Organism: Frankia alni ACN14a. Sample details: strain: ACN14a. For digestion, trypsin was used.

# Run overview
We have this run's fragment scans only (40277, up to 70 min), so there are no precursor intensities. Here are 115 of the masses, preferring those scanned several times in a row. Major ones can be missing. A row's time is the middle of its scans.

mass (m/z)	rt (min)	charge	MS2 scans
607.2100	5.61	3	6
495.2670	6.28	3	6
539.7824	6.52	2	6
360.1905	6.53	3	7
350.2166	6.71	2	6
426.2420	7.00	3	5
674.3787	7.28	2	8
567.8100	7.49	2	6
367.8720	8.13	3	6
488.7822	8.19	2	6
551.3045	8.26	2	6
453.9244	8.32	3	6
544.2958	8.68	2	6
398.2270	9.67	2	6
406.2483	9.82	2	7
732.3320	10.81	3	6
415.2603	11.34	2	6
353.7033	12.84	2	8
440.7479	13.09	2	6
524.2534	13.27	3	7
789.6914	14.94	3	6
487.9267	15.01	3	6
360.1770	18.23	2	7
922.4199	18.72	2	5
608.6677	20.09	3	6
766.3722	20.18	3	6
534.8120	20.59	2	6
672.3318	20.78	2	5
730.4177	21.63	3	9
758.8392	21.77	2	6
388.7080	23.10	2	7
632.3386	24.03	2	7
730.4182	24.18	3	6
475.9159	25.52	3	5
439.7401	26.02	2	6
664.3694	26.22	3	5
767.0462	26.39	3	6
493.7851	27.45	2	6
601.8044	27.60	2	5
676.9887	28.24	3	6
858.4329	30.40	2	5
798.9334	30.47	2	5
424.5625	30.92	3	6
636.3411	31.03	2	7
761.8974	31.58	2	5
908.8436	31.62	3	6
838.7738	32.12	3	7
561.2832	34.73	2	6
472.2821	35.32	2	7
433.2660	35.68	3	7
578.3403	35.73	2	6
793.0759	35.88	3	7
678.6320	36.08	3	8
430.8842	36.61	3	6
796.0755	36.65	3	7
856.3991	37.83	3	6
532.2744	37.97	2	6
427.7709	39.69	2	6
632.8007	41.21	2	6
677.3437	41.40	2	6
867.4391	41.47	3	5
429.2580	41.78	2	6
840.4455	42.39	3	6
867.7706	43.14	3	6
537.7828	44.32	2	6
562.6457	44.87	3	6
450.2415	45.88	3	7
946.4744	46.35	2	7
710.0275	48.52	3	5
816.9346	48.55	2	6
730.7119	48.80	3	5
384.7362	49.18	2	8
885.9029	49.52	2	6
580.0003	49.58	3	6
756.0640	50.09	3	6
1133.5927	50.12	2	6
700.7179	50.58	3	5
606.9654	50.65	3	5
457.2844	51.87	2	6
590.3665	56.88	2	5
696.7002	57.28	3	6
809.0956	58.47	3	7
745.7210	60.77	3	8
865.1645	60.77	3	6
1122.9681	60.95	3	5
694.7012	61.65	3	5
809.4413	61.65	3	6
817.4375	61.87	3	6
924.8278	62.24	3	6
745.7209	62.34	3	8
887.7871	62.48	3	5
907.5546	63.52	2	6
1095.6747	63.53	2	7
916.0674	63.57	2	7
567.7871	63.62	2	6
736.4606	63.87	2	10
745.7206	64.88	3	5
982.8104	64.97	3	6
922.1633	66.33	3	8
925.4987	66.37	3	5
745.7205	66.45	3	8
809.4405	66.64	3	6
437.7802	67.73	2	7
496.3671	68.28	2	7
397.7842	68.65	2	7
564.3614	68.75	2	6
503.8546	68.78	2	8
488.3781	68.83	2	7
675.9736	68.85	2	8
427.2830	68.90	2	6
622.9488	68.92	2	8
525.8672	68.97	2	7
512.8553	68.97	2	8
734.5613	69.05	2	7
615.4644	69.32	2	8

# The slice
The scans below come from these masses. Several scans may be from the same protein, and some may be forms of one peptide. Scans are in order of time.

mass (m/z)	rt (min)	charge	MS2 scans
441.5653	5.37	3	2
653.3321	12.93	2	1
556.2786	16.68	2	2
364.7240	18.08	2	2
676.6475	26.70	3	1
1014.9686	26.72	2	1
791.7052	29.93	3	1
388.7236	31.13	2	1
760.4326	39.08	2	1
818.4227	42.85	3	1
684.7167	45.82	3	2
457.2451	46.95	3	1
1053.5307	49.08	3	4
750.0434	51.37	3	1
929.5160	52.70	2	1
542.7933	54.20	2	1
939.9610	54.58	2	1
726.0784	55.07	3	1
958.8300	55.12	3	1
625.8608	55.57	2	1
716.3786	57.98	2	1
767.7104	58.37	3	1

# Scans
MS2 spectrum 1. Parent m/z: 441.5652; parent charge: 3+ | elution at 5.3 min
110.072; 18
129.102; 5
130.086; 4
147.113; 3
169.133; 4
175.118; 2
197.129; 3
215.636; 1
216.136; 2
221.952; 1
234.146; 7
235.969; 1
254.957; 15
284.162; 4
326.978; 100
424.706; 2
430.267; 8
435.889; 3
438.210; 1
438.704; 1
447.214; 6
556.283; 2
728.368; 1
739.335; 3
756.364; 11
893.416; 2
Shortlist: {"QVRGDAEHPVSK": "90%"}
From: Dehydrogenase (FRAAL0440, Q0RTI3)
What each peak is: Imm-H 110.072, b7 756.364, y4 430.267, y2 234.146, b8++ 447.214, y1-H2O 129.102, y5++ 284.162, y1-NH3 130.086, b7-NH3 739.335, parent-NH3+++ 435.889, y1 147.113, b5 556.283, b8 893.416, y2-H2O 216.136, b8-NH3++ 438.704, a7 728.368, b8-H2O++ 438.210, y4++ 215.636

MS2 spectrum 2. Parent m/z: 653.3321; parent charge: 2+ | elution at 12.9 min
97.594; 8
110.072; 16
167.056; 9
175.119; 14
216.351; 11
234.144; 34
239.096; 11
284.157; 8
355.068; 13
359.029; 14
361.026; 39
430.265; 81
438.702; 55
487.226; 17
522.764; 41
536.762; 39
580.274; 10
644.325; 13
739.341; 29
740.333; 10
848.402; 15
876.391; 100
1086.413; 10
Compared with scan 1, this peptide measures about 17.02 Da lighter. The peaks in common include scan 1's y2 and y4. Shifted by that mass, divided by the ion's charge: scan 1's b7 to 739.341, b8 to 876.391, b8++ to 438.702.
Shortlist: {"[Gln->pyro-Glu]-QVRGDAEHPVSK": "90%"}
From: Dehydrogenase (FRAAL0440, Q0RTI3)
What each peak is: b8 876.391, y4 430.265, b8++ 438.702, b10++ 536.762, y2 234.144, b7 739.341, b9++ 487.226, Imm-H 110.072, a8 848.402, parent-H2O++ 644.325, b11++ 580.274

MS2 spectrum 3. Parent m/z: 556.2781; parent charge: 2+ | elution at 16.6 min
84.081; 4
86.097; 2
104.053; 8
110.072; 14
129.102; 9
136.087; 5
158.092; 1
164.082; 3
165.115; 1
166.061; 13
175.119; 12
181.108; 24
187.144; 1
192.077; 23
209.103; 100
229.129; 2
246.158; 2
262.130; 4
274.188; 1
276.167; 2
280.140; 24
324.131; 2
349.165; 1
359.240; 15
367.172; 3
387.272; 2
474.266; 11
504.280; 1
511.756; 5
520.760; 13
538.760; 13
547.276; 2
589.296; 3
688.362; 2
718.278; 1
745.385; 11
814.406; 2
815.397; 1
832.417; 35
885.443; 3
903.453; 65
Shortlist: {"AHASGVDDLAR": "99%"}
From: Dehydrogenase (FRAAL0440, Q0RTI3)
What each peak is: b2 209.103, y9 903.453, y8 832.417, a2 181.108, b3 280.140, y3 359.240, Imm-H 110.072, y10++ 520.760, y1 175.119, y7 745.385, y4 474.266, y10-H2O++ 511.756, y5 589.296, y9-H2O 885.443, b4 367.172, Imm-L/I 86.097, y6 688.362, y8-H2O 814.406, y2-NH3 229.129, y2 246.158, parent-H2O++ 547.276, b4-H2O 349.165, y1-NH3 158.092, y8-NH3 815.397

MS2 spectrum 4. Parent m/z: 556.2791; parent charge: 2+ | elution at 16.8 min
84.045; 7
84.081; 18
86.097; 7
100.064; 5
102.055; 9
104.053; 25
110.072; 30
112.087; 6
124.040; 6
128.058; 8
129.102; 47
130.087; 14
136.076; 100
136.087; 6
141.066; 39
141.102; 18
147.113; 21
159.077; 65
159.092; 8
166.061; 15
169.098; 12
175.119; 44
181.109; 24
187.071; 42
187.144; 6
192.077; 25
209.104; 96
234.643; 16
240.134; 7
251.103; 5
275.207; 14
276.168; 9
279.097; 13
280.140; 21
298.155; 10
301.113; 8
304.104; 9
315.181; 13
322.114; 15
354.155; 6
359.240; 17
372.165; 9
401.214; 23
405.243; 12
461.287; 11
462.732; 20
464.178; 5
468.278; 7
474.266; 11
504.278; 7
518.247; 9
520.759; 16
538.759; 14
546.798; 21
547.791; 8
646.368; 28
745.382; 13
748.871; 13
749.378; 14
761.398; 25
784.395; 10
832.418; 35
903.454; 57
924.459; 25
The same precursor as scan 3 and at about the same time. Shared peaks include that scan's b3, y1, y3, y4, y7, y8, y9 and y10++.
Shortlist: {"AHASGVDDLAR": "99%"}
From: Dehydrogenase (FRAAL0440, Q0RTI3)
What each peak is: b2 209.104, y9 903.454, y1 175.119, y8 832.418, Imm-H 110.072, a2 181.109, b3 280.140, y3 359.240, y10++ 520.759, y7 745.382, y4 474.266, Imm-L/I 86.097, Imm-R-NH3 112.087
Another precursor seems to contribute: GEYDGQWKK, 2+, precursor 555.76. Ions: y1 147.113, b2 187.071, y2 275.207, y3 461.287, y5 646.368, y6 761.398, y7 924.459

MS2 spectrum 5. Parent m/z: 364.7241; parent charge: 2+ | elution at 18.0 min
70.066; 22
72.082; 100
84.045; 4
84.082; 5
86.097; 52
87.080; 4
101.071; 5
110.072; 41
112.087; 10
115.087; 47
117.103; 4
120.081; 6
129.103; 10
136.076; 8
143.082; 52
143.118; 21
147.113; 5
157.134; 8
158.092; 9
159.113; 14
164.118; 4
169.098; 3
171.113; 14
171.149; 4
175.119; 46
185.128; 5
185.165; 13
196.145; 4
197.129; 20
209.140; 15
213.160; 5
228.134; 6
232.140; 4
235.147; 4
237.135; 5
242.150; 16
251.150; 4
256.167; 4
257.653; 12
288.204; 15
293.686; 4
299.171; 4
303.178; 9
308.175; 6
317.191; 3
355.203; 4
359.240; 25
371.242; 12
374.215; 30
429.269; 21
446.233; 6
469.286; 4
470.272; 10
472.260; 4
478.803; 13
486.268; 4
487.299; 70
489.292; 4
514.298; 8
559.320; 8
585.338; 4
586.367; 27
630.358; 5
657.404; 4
Shortlist: {"AAVQALR": "85%", "AAVLAAGR": "5%"}
Different peptides fit this precursor.
What each peak is under the best match: Imm-V 72.082, y4 487.299, b2 143.082, Imm-L/I 86.097, a2 115.087, y1 175.119, y5 586.367, y3 359.240, int AV-CO 143.118, b3 242.150, y2 288.204, int AV 171.113, Imm-R-NH3 112.087, y4-NH3 470.272, y1-NH3 158.092, int AL-CO 157.134, int VQ 228.134, int AL 185.128, Imm-Q 101.071, Imm-Q-NH3 84.045, y5++ 293.686, int AVQ 299.171, y6 657.404, y4-H2O 469.286

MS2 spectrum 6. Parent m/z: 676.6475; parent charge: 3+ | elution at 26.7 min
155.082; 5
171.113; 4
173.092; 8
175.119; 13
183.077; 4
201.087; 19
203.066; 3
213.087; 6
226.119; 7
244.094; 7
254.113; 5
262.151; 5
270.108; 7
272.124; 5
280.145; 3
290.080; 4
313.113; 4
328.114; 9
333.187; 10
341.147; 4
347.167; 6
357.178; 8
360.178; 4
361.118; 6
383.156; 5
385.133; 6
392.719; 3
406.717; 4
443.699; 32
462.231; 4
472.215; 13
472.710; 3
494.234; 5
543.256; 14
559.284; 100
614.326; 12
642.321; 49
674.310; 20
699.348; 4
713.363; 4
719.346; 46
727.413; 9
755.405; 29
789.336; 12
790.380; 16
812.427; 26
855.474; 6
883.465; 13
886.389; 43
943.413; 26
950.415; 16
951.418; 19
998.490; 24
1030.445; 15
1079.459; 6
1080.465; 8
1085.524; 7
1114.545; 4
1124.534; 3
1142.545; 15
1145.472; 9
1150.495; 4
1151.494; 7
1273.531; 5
Shortlist: {"ARDEAVLGADSGPDDPEASR": "99%"}
From: Uncharacterized protein (FRAAL6742, Q0RB23)
What each peak is: y5 559.284, b6 642.321, y8 886.389, y8++ 443.699, b7 755.405, y9 943.413, b8 812.427, b10 998.490, y6 674.310, b12 1142.545, y10 1030.445, b5 543.256, y1 175.119, b4 472.215, b9 883.465, a6 614.326, y7 789.336, y3 333.187, y11 1145.472, int PDD 328.114, a7 727.413, int LGAD 357.178, b11 1085.524, int GAD 244.094, int GPD 270.108, int PD 213.087, int GPDD 385.133, a9 855.474, y2 262.151, int GP 155.082, y13 1273.531, int AV 171.113, a12 1114.545, b8++ 406.717, y4 462.231, y5++ 280.145, int DS 203.066, b12-H2O 1124.534
Another precursor seems to contribute: EAAEC[Carbamidomethyl]APQFGDR, 2+, precursor 675.79. Ions: b2 201.087, b3 272.124, y3 347.167, y4 494.234, y6 719.346, y7 790.380, y8 950.415, y9 1079.459, y10 1150.495

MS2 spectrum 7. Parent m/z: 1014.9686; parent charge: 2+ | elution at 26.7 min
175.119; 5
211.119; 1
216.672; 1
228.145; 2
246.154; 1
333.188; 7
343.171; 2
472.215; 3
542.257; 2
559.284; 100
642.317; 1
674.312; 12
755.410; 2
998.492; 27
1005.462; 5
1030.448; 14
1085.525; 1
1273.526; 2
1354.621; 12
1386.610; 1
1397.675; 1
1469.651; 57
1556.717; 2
Shortlist: {"ARDEAVLGADSGPDDPEASR at M+1": "99%"}
From: Uncharacterized protein (FRAAL6742, Q0RB23)
What each peak is: y5 559.284, b15 1469.651, b10 998.492, y10 1030.448, b14 1354.621, y6 674.312, y3 333.188, parent-H2O++ 1005.462, y1 175.119, b4 472.215, y13 1273.526, y5-NH3 542.257, b7 755.410, b2 228.145, y16 1556.717, b3 343.171, y14 1386.610, b11 1085.525, b6 642.317, b2-NH3 211.119

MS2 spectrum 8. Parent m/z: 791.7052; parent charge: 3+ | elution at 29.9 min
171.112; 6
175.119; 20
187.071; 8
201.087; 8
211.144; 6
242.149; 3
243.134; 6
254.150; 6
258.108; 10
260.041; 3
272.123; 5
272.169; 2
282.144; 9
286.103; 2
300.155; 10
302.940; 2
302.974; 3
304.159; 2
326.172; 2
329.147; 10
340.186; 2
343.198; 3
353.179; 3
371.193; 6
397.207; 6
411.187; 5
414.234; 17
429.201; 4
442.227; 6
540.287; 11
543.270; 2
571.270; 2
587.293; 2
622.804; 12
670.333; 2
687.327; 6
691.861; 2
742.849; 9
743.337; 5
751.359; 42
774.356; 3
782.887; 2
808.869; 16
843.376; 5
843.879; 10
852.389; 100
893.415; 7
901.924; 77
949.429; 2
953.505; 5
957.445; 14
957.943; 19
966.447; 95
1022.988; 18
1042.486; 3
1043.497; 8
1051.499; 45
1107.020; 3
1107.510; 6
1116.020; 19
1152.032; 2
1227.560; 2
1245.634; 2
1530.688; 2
Shortlist: {"AAEGLEVSDQEAANYREHVER": "99%"}
From: Uncharacterized protein (FRAAL6742, Q0RB23)
What each peak is: y14++ 852.389, y16++ 966.447, y15++ 901.924, y18++ 1051.499, y12++ 751.359, y1 175.119, y19++ 1116.020, y16-NH3++ 957.943, y17++ 1022.988, a5 414.234, y13++ 808.869, y16-H2O++ 957.445, y10++ 622.804, y4 540.287, b16-H2O++ 843.879, b4 329.147, int EGL 300.155, int QE 258.108, y12-NH3++ 742.849, int EGL-H2O 282.144, int AE 201.087, int EG 187.071, y15-NH3++ 893.415, int GL 171.112, int AEGL 371.193, y11++ 687.327, int LE 243.134, y19-NH3++ 1107.510, b5 442.227, b3 272.123, y14-H2O++ 843.376, y19-H2O++ 1107.020, y18-H2O++ 1042.486, y9++ 587.293, b7 670.333, b15-H2O 1530.688, b6 571.270, y2 304.159

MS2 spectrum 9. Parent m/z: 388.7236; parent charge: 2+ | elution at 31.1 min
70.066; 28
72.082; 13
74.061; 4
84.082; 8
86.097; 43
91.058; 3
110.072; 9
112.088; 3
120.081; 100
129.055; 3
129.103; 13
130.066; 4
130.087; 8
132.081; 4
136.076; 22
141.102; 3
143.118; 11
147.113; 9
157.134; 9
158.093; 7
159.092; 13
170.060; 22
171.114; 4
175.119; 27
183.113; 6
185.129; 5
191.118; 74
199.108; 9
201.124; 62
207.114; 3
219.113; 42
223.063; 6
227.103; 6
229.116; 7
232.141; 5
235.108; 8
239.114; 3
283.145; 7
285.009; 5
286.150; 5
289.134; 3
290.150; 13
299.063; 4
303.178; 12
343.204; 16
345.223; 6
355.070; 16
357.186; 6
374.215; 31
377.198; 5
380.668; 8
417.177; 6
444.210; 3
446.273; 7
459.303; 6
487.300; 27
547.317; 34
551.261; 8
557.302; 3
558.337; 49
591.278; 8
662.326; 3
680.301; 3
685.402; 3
Shortlist: {"AFALAGAR": "98%"}
From: Histidinol-phosphate aminotransferase (hisC, Q0RFU7)
What each peak is: Imm-F 120.081, a2 191.118, y6 558.337, Imm-L/I 86.097, b2 219.113, y4 374.215, y1 175.119, y5 487.300, b3 290.150, y3 303.178, int AL-CO 157.134, y1-NH3 158.093, y4-NH3 357.186, y3-NH3 286.150, int AL 185.129, Imm-R-NH3 112.088

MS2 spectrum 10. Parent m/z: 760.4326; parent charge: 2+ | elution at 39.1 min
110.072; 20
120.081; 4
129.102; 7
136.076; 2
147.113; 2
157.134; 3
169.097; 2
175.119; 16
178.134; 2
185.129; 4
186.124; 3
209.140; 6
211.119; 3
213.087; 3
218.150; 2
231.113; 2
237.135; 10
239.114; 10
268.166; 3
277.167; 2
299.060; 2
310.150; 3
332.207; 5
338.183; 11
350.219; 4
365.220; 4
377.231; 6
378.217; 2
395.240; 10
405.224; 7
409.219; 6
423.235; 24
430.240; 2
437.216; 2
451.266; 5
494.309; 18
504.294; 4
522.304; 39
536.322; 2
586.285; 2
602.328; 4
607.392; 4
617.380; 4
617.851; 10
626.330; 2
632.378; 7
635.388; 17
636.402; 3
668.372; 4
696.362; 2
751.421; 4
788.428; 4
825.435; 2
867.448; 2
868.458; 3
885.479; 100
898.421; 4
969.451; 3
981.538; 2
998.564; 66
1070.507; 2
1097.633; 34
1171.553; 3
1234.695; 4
Shortlist: {"LATHVLPSVGQLER": "99%"}
From: Dehydrogenase (FRAAL0440, Q0RTI3)
What each peak is: y8 885.479, y9 998.564, b5 522.304, y10 1097.633, b4 423.235, Imm-H 110.072, a5 494.309, b6 635.388, y1 175.119, int THV 338.183, a4 395.240, y11++ 617.851, int TH 239.114, int HV 237.135, b4-H2O 405.224, int HV-CO 209.140, int ATHV 409.219, int THVL 451.266, b5-H2O 504.294, b6-H2O 617.380, y7 788.428, y12++ 668.372, y11 1234.695, a6 607.392, b2 185.129, y5 602.328, int HVL 350.219, int TH-CO 211.119, int ATH 310.150, y8-NH3 868.458, b3-H2O 268.166, a2 157.134, y9-NH3 981.538

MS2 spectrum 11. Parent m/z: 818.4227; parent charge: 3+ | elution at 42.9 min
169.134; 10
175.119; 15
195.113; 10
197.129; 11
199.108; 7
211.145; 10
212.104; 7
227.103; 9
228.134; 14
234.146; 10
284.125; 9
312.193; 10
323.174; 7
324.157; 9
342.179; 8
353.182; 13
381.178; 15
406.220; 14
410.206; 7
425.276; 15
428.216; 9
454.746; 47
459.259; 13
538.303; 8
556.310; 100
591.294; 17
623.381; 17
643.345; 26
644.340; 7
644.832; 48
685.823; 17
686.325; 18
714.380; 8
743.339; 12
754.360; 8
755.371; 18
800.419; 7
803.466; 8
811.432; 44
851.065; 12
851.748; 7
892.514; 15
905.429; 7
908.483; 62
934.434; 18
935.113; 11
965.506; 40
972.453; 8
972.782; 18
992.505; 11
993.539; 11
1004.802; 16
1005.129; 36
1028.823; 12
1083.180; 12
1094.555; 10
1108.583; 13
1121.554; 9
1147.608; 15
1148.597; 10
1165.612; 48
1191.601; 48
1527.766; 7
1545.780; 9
Shortlist: {"LPLTPTPTATDGPPEGPPASPPQSK": "99%"}
From: histidine kinase (FRAAL1960, Q0RPC3)
What each peak is: y5 556.310, y9 908.483, y12 1191.601, b12 1165.612, y13++ 644.832, y9++ 454.746, y8 811.432, y10 965.506, y6 643.345, b6 623.381, b4 425.276, b9 892.514, b12-H2O 1147.608, int GPPE 381.178, y8++ 406.220, b11 1108.583, y4 459.259, int PPAS 353.182, int PLT 312.193, b2 211.145, y11 1094.555, int PP 195.113, y2 234.146, b16 1545.780, int PPE 324.157, int PE 227.103, int PEG 284.125, y5-H2O 538.303, y7 714.380, b8-H2O 803.466, int PPQ 323.174, b16-H2O 1527.766, int SPPQ 410.206, int TP 199.108

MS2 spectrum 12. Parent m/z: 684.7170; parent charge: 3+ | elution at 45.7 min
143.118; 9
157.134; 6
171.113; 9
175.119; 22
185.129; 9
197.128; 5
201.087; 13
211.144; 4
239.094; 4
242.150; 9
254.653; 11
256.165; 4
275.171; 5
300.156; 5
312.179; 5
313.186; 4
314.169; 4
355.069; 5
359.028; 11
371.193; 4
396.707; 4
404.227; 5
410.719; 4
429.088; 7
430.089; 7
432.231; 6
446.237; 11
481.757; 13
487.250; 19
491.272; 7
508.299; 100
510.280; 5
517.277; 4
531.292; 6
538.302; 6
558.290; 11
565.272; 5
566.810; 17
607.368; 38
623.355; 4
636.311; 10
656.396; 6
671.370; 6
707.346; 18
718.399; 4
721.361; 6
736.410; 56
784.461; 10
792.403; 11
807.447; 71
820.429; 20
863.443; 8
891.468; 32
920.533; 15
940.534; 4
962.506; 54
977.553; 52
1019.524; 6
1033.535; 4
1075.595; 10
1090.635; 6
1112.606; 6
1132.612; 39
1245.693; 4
Shortlist: {"VAEQHAALAALGLAEVPVHR": "99%"}
From: LmbE-like protein (FRAAL6435, Q0RBX2)
What each peak is: y4 508.299, y7 807.447, y6 736.410, b10 962.506, y9 977.553, b12 1132.612, y5 607.368, b9 891.468, y1 175.119, b8 820.429, b7 707.346, b12++ 566.810, y8 920.533, b10++ 481.757, int AE 201.087, b9++ 446.237, y4++ 254.653, b11 1075.595, b6 636.311, int ALG 242.150, b2 171.113, int AL 185.129, a2 143.118, y4-NH3 491.272, int AL-CO 157.134, b11++ 538.302, y10 1090.635, y2 312.179, b5 565.272, y7++ 404.227, b3 300.156, int VP 197.128, b8++ 410.719, b13 1245.693, y6-H2O 718.399, int GLAE 371.193, int AALG 313.186, int LAE 314.169, int AAL 256.165, b13++ 623.355

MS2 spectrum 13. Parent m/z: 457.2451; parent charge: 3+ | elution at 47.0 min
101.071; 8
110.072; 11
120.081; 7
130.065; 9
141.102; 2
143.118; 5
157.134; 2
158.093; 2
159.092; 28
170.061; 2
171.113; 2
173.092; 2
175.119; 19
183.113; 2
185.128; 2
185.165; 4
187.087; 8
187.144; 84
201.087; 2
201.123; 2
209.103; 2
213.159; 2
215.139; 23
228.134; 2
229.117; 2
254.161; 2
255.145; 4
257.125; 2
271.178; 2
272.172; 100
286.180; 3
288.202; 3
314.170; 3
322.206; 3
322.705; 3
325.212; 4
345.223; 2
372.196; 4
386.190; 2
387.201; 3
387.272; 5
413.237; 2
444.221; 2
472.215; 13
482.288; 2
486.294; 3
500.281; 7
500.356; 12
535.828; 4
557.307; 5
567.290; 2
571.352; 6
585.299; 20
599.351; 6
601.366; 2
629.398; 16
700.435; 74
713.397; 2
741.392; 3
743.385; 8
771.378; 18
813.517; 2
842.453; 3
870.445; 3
Shortlist: {"ERGELWVLDPR": "99%"}
From: Dehydrogenase (FRAAL0440, Q0RTI3)
What each peak is: y2 272.172, Imm-W 159.092, b5 585.299, y1 175.119, b6 771.378, b4 472.215, a6 743.385, y4 500.281, y5 599.351, a5 557.307, y2-NH3 255.145, b7 870.445, y3 387.201, a7 842.453, y1-NH3 158.093, b6++ 386.190, a4 444.221, y2-H2O 254.161, b5-H2O 567.290
Another precursor seems to contribute: TLAEIVLR, 2+, precursor 457.79. Ions: b2 215.139, y2 288.202, y3 387.272, y4 500.356, y5 629.398, y6 700.435, y7 813.517

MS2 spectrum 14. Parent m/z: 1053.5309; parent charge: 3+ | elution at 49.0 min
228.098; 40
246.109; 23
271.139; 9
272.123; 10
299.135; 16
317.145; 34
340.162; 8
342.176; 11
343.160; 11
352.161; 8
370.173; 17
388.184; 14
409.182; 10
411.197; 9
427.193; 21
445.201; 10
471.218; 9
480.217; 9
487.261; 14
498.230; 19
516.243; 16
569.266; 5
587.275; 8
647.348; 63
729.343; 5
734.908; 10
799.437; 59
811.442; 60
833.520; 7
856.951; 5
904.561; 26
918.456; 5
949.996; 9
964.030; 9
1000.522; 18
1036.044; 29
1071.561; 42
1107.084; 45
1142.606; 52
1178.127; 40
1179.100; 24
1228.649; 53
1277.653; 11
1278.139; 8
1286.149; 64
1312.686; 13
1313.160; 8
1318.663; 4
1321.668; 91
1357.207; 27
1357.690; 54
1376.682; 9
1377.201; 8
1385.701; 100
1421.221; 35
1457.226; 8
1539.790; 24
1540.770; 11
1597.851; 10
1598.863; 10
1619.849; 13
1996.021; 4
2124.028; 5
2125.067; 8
Shortlist: no reliable match

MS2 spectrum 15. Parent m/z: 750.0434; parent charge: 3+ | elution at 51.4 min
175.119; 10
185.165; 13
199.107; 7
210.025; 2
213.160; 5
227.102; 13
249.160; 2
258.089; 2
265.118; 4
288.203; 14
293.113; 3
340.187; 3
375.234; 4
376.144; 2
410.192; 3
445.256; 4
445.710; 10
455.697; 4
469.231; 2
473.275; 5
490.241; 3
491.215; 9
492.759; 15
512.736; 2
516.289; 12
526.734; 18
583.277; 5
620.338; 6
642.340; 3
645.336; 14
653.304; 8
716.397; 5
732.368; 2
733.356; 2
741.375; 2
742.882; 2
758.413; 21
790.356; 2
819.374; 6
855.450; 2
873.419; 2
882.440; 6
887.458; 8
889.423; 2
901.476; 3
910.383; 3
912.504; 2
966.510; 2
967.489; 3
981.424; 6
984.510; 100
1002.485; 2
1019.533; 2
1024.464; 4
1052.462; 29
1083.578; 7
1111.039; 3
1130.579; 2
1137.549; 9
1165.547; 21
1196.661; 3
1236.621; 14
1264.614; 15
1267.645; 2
Shortlist: {"RFGEYPC[Carbamidomethyl]AALVPEIEAGNVR": "99%"}
From: Dehydrogenase (FRAAL0440, Q0RTI3)
What each peak is: y9 984.510, b9 1052.462, b10 1165.547, y7 758.413, b9++ 526.734, y9++ 492.759, b11 1264.614, a11 1236.621, y6 645.336, int LV-CO 185.165, int PE 227.102, y5 516.289, y1 175.119, a10 1137.549, b8++ 491.215, y8 887.458, b5 653.304, y10 1083.578, int PE-CO 199.107, b8 981.424, int LV 213.160, b10++ 583.277, a9 1024.464, int EY-CO 265.118, b7++ 455.697, y4 445.256, int EY 293.113, int PEI 340.187, b7 910.383, b4 490.241, y11 1196.661, y9-NH3 967.489, int PEIE 469.231, int PC[Carbamidomethyl] 258.089

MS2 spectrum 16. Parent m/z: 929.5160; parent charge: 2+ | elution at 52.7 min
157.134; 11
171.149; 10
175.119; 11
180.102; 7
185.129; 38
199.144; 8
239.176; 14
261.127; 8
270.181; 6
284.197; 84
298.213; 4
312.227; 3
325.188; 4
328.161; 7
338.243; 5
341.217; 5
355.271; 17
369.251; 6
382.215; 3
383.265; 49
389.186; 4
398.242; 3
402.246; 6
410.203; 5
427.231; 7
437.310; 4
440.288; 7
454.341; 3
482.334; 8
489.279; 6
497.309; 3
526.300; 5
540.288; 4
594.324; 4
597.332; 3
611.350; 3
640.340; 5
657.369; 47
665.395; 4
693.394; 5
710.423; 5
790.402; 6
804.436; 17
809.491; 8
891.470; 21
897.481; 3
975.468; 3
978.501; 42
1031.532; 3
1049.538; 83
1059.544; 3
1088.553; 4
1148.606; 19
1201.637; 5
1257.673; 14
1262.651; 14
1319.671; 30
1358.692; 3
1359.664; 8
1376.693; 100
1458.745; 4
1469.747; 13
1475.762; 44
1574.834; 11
Shortlist: {"ALVVVGGNVASSFPASGGIR": "99%"}
From: Dehydrogenase (FRAAL0440, Q0RTI3)
What each peak is: y15 1376.693, b3 284.197, y11 1049.538, b4 383.265, y7 657.369, y16 1475.762, y10 978.501, b2 185.129, y14 1319.671, y9 891.470, y12 1148.606, y8 804.436, a4 355.271, y13 1262.651, y17 1574.834, y1 175.119, a2 157.134, int VV-CO 171.149, b9 809.491, y15-NH3 1359.664, int VV 199.144, b5 482.334, int VGGN 328.161, y4 402.246, y5 489.279, b8-NH3 693.394, b8 710.423, y7-NH3 640.340, int VVV 298.213, y16-NH3 1458.745, int LVV 312.227, y11-H2O 1031.532, a5 454.341, y15-H2O 1358.692

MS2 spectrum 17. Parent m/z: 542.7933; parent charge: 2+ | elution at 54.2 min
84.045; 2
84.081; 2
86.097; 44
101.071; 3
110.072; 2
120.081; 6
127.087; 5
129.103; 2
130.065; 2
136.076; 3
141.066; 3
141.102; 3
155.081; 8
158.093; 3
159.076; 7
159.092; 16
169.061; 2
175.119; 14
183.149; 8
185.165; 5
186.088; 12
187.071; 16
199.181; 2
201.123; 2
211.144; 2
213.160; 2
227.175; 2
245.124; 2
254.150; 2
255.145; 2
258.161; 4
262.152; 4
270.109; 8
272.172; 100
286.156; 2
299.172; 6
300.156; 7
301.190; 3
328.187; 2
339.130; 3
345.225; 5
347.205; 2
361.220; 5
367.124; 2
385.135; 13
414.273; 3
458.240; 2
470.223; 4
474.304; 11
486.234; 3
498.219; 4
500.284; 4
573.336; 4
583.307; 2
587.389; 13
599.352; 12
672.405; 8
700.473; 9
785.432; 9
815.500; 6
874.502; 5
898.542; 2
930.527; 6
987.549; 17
Relative to scan 13, the neutral mass is about 285.14 Da lighter. Shared peaks include that scan's y1, y2, y4 and y5. Shifted by that mass: that scan's b4 to 187.071 (b2 here), b5 to 300.156 (b3 here), b6 to 486.234 (b4 here).
Shortlist: {"GELWVLDPR": "99%"}
From: Dehydrogenase (FRAAL0440, Q0RTI3)
What each peak is: y2 272.172, Imm-L/I 86.097, b2 187.071, Imm-W 159.092, y1 175.119, y5 599.352, y6 785.432, b3 300.156, a2 159.076, int VL-CO 185.165, int WV-CO 258.161, y4 500.284, b4 486.234, y1-NH3 158.093, Imm-E-H2O 84.045, int VL 213.160, y2-NH3 255.145, int VLD 328.187, int WV 286.156, b2-H2O 169.061, a4 458.240
Another precursor seems to contribute: ANLLVLDGLR, 2+, precursor 542.33. Ions: b2 186.088, b3 299.172, y3 345.225, y5 573.336, y6 672.405

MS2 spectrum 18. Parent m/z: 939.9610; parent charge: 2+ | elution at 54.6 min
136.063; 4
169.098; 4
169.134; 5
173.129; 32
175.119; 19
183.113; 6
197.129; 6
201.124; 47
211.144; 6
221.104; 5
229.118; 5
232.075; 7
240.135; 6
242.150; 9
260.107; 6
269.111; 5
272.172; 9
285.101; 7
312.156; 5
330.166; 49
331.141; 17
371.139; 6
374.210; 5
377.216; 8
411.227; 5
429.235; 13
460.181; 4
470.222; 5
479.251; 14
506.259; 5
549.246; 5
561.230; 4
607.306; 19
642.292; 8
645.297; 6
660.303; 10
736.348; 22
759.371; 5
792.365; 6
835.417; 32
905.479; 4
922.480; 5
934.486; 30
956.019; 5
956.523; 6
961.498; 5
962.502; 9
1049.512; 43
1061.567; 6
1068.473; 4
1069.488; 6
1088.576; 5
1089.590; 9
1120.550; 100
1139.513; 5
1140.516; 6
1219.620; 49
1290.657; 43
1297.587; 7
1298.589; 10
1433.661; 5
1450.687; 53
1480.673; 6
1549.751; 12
Shortlist: {"SLEVC[Carbamidomethyl]AVADVVETETTR": "99%"}
From: Dehydrogenase (FRAAL0440, Q0RTI3)
What each peak is: y10 1120.550, y13 1450.687, y11 1219.620, b3 330.166, b2 201.124, y12 1290.657, y9 1049.512, y7 835.417, a2 173.129, y8 934.486, y6 736.348, y1 175.119, y5 607.306, b4 429.235, y14 1549.751, b6 660.303, y3 377.216, b6-H2O 642.292, int C[Carbamidomethyl]A 232.075, int VC[Carbamidomethyl] 260.107, b2-H2O 183.113, y4 506.259, int EV 229.118, b3-H2O 312.156, y13-NH3 1433.661, b4-H2O 411.227, b7 759.371
Another precursor seems to contribute: AAVAGQVLHVTGGEQVSAAEFFGYYSR, 3+, precursor 938.80. Ions: b3 242.150, y5 645.297, y6 792.365, y8 1068.473, y9 1139.513, y11 1297.587

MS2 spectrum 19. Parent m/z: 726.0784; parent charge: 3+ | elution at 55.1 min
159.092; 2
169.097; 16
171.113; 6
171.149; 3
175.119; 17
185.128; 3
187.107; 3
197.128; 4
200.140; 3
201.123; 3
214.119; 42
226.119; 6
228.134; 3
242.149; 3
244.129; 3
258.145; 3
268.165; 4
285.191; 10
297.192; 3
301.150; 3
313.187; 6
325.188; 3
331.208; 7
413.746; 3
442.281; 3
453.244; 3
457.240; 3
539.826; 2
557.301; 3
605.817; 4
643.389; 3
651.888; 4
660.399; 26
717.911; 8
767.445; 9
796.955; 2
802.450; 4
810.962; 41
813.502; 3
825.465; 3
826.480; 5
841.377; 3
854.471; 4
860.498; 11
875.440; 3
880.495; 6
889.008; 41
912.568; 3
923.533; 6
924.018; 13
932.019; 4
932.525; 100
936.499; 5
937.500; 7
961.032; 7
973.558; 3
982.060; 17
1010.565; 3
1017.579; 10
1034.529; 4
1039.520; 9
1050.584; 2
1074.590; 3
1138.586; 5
Shortlist: {"AAAVSGVSVDQLHELLAAIRR": "99%"}
From: Dehydrogenase (FRAAL0440, Q0RTI3)
What each peak is: y17++ 932.525, b3 214.119, y16++ 889.008, y14++ 810.962, y11++ 660.399, y1 175.119, y18++ 982.060, int VS-H2O 169.097, y17-NH3++ 924.018, y15++ 860.498, a4 285.191, y19++ 1017.579, y13++ 767.445, y12++ 717.911, int VSG-H2O 226.119, int AV 171.113, y16-NH3++ 880.495, b4 313.187, y14-NH3++ 802.450, y11-NH3++ 651.888, int VS 187.107, int QL 242.149, int AVS 258.145, b6 457.240, int VSG 244.129, int LA 185.128, y9++ 539.826

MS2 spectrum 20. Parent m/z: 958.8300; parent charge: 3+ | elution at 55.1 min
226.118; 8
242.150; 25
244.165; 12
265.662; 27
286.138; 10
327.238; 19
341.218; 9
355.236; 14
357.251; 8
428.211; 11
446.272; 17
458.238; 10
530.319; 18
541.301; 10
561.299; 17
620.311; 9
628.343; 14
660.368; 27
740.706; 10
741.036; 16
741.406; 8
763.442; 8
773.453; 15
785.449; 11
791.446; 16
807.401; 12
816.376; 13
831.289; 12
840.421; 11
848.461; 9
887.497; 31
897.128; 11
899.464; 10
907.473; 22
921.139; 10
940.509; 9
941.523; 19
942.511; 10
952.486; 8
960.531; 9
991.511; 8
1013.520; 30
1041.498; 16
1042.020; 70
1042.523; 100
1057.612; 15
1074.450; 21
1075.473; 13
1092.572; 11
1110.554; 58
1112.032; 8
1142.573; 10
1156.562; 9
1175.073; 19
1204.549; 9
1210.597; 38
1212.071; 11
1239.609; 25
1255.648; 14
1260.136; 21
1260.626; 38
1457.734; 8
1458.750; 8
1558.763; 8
Shortlist: {"LAGIVAEHGPDAVAVFYATGAAFDAAGRR at M+1": "90%"}
From: Dehydrogenase (FRAAL0440, Q0RTI3)
What each peak is: b11-H2O 1042.523, y21++ 1042.020, y22++ 1110.554, y24++ 1210.597, y20++ 1013.520, y5++ 265.662, b3 242.150, y18++ 907.473, y25++ 1260.136, y23++ 1175.073, a4 327.238, y5 530.319, b8 791.446, b4 355.236, y11 1092.572, y27+++ 897.128, int DAV 286.138, int AGIV 341.218, b9 848.461, parent-H2O+++ 952.486, y10 991.511

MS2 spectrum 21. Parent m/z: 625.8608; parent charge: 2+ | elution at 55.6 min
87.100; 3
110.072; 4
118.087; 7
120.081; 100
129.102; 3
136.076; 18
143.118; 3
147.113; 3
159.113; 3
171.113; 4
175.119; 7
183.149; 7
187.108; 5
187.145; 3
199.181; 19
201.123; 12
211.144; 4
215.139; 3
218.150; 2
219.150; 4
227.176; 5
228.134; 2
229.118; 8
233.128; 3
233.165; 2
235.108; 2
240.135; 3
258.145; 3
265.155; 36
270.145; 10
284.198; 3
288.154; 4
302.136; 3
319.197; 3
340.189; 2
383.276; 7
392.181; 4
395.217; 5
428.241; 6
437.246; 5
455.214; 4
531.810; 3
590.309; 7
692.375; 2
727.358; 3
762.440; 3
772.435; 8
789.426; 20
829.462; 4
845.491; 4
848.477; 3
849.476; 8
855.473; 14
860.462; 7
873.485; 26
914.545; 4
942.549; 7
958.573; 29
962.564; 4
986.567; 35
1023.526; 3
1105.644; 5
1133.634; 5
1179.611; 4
Shortlist: {"LLRPYETLFV": "99%"}
From: LmbE-like protein (FRAAL6435, Q0RBX2)
What each peak is: Imm-F 120.081, y2 265.155, b8 986.567, a8 958.573, b7 873.485, a2 199.181, Imm-Y 136.076, b7-H2O 855.473, b6 772.435, y1 118.087, b3 383.276, b7-H2O++ 428.241, b7++ 437.246, b9 1133.634, b2 227.176, a9 1105.644, a7 845.491, int TL 215.139, int TL-CO 187.145

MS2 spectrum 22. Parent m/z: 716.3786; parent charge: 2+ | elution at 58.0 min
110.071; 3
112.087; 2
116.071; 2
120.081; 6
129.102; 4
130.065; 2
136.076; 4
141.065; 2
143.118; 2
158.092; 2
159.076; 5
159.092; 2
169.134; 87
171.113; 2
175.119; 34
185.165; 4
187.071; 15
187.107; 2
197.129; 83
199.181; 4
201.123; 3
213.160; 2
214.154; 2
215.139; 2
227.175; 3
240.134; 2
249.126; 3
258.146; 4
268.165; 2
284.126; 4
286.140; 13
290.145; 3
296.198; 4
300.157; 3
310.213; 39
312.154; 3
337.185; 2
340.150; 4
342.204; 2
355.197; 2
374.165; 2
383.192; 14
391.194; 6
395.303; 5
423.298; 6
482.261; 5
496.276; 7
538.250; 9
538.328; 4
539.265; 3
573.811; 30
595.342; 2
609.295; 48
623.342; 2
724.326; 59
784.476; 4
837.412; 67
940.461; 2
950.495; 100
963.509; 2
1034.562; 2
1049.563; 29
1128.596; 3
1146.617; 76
Shortlist: {"ADVPVLLDAFTDR": "99%"}
From: Dehydrogenase (FRAAL0440, Q0RTI3)
What each peak is: y8 950.495, int VP-CO 169.134, int VP 197.129, y10 1146.617, y7 837.412, y6 724.326, y5 609.295, int PVL 310.213, y1 175.119, y10++ 573.811, y9 1049.563, b2 187.071, b4 383.192, b3 286.140, y3 391.194, int PVLL 423.298, Imm-F 120.081, a2 159.076, b5 482.261, int VPV 296.198, a3 258.146, int LL-CO 199.181, int VL-CO 185.165, int LDA 300.157, int LL 227.175, y2 290.145, int DVP 312.154, y10-H2O 1128.596, int VL 213.160, a4 355.197, y11++ 623.342, int LLD 342.204, y1-NH3 158.092, y3-NH3 374.165, Imm-R-NH3 112.087, b6 595.342

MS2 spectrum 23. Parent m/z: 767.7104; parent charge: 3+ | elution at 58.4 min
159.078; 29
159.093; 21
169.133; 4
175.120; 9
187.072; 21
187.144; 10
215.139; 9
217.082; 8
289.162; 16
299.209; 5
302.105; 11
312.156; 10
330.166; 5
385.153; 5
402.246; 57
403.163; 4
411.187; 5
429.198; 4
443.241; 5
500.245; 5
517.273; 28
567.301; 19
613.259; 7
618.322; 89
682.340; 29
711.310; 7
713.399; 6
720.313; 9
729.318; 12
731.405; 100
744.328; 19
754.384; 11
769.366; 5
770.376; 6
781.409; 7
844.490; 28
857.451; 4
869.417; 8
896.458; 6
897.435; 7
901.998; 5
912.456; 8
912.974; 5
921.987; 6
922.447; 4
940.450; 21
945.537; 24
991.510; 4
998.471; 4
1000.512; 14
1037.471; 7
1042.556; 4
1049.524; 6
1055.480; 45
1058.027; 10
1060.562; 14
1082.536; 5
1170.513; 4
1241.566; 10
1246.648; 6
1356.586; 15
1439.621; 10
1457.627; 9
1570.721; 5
Shortlist: {"DADGTQRPVDWDTLLTDLGGR": "99%"}
From: Dehydrogenase (FRAAL0440, Q0RTI3)
What each peak is: y7 731.405, y6 618.322, y4 402.246, b10 1055.480, a2 159.078, y5 517.273, y8 844.490, y9 945.537, b2 187.072, Imm-W 159.093, b9 940.450, b7 744.328, y3 289.162, b12 1356.586, y10 1060.562, y18++ 1000.512, b13++ 729.318, int TL-CO 187.144, b11 1241.566, int PVD 312.156, b13-H2O 1439.621, y19++ 1058.027, y1 175.120, b13-H2O++ 720.313, int TL 215.139, b13 1457.627, int DT 217.082, a9 912.456, b10-H2O 1037.471, int PVDWD 613.259, y11 1246.648, y7-H2O 713.399, y19-NH3++ 1049.524, y5-NH3 500.245, int DTL 330.166, b14 1570.721, int WDT-H2O 385.153, y16-NH3++ 912.974, y18-H2O++ 991.510, y15++ 857.451, y10-H2O 1042.556, b18-NH3++ 998.471, b9-H2O 922.447, int WDT 403.163

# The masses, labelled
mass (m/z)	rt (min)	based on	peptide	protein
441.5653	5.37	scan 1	QVRGDAEHPVSK	Dehydrogenase (Q0RTI3)
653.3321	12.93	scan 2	[Gln->pyro-Glu]-QVRGDAEHPVSK	Dehydrogenase (Q0RTI3)
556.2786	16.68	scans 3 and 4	AHASGVDDLAR	Dehydrogenase (Q0RTI3)
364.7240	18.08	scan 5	AAVQALR	-
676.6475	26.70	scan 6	ARDEAVLGADSGPDDPEASR	Uncharacterized protein (Q0RB23)
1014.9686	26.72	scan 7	ARDEAVLGADSGPDDPEASR at M+1	Uncharacterized protein (Q0RB23)
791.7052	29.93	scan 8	AAEGLEVSDQEAANYREHVER	Uncharacterized protein (Q0RB23)
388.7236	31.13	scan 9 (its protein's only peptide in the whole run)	AFALAGAR	hisC (rests on one peptide)
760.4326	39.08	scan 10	LATHVLPSVGQLER	Dehydrogenase (Q0RTI3)
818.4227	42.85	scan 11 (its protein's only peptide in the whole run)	LPLTPTPTATDGPPEGPPASPPQSK	histidine kinase (Q0RPC3) (rests on one peptide)
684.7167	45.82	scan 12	VAEQHAALAALGLAEVPVHR	LmbE-like protein (Q0RBX2)
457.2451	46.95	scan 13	ERGELWVLDPR	Dehydrogenase (Q0RTI3)
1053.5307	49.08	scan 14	unassigned	-
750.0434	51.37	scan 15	RFGEYPC[Carbamidomethyl]AALVPEIEAGNVR	Dehydrogenase (Q0RTI3)
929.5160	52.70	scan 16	ALVVVGGNVASSFPASGGIR	Dehydrogenase (Q0RTI3)
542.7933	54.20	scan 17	GELWVLDPR	Dehydrogenase (Q0RTI3)
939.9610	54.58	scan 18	SLEVC[Carbamidomethyl]AVADVVETETTR	Dehydrogenase (Q0RTI3)
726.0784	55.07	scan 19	AAAVSGVSVDQLHELLAAIRR	Dehydrogenase (Q0RTI3)
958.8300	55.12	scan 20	LAGIVAEHGPDAVAVFYATGAAFDAAGRR at M+1	Dehydrogenase (Q0RTI3)
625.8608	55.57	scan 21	LLRPYETLFV	LmbE-like protein (Q0RBX2)
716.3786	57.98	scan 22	ADVPVLLDAFTDR	Dehydrogenase (Q0RTI3)
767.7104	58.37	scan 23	DADGTQRPVDWDTLLTDLGGR	Dehydrogenase (Q0RTI3)

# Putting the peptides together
- Scans 1, 2, 3, 4, 10, 13, 15, 16, 17, 18, 19, 20, 22 and 23: 12 peptides of Dehydrogenase (FRAAL0440, Q0RTI3). These scans cover residues 62-73, 100-149, 228-238, 280-290, 300-320, 398-437 and 442-485 of its 715 residues.
- Scans 6, 7 and 8: 2 peptides of Uncharacterized protein (FRAAL6742, Q0RB23). These scans cover residues 29-69 of its 81 residues.
- Scans 12 and 21: 2 peptides of LmbE-like protein (FRAAL6435, Q0RBX2). These scans cover residues 97-116 and 243-252 of its 252 residues.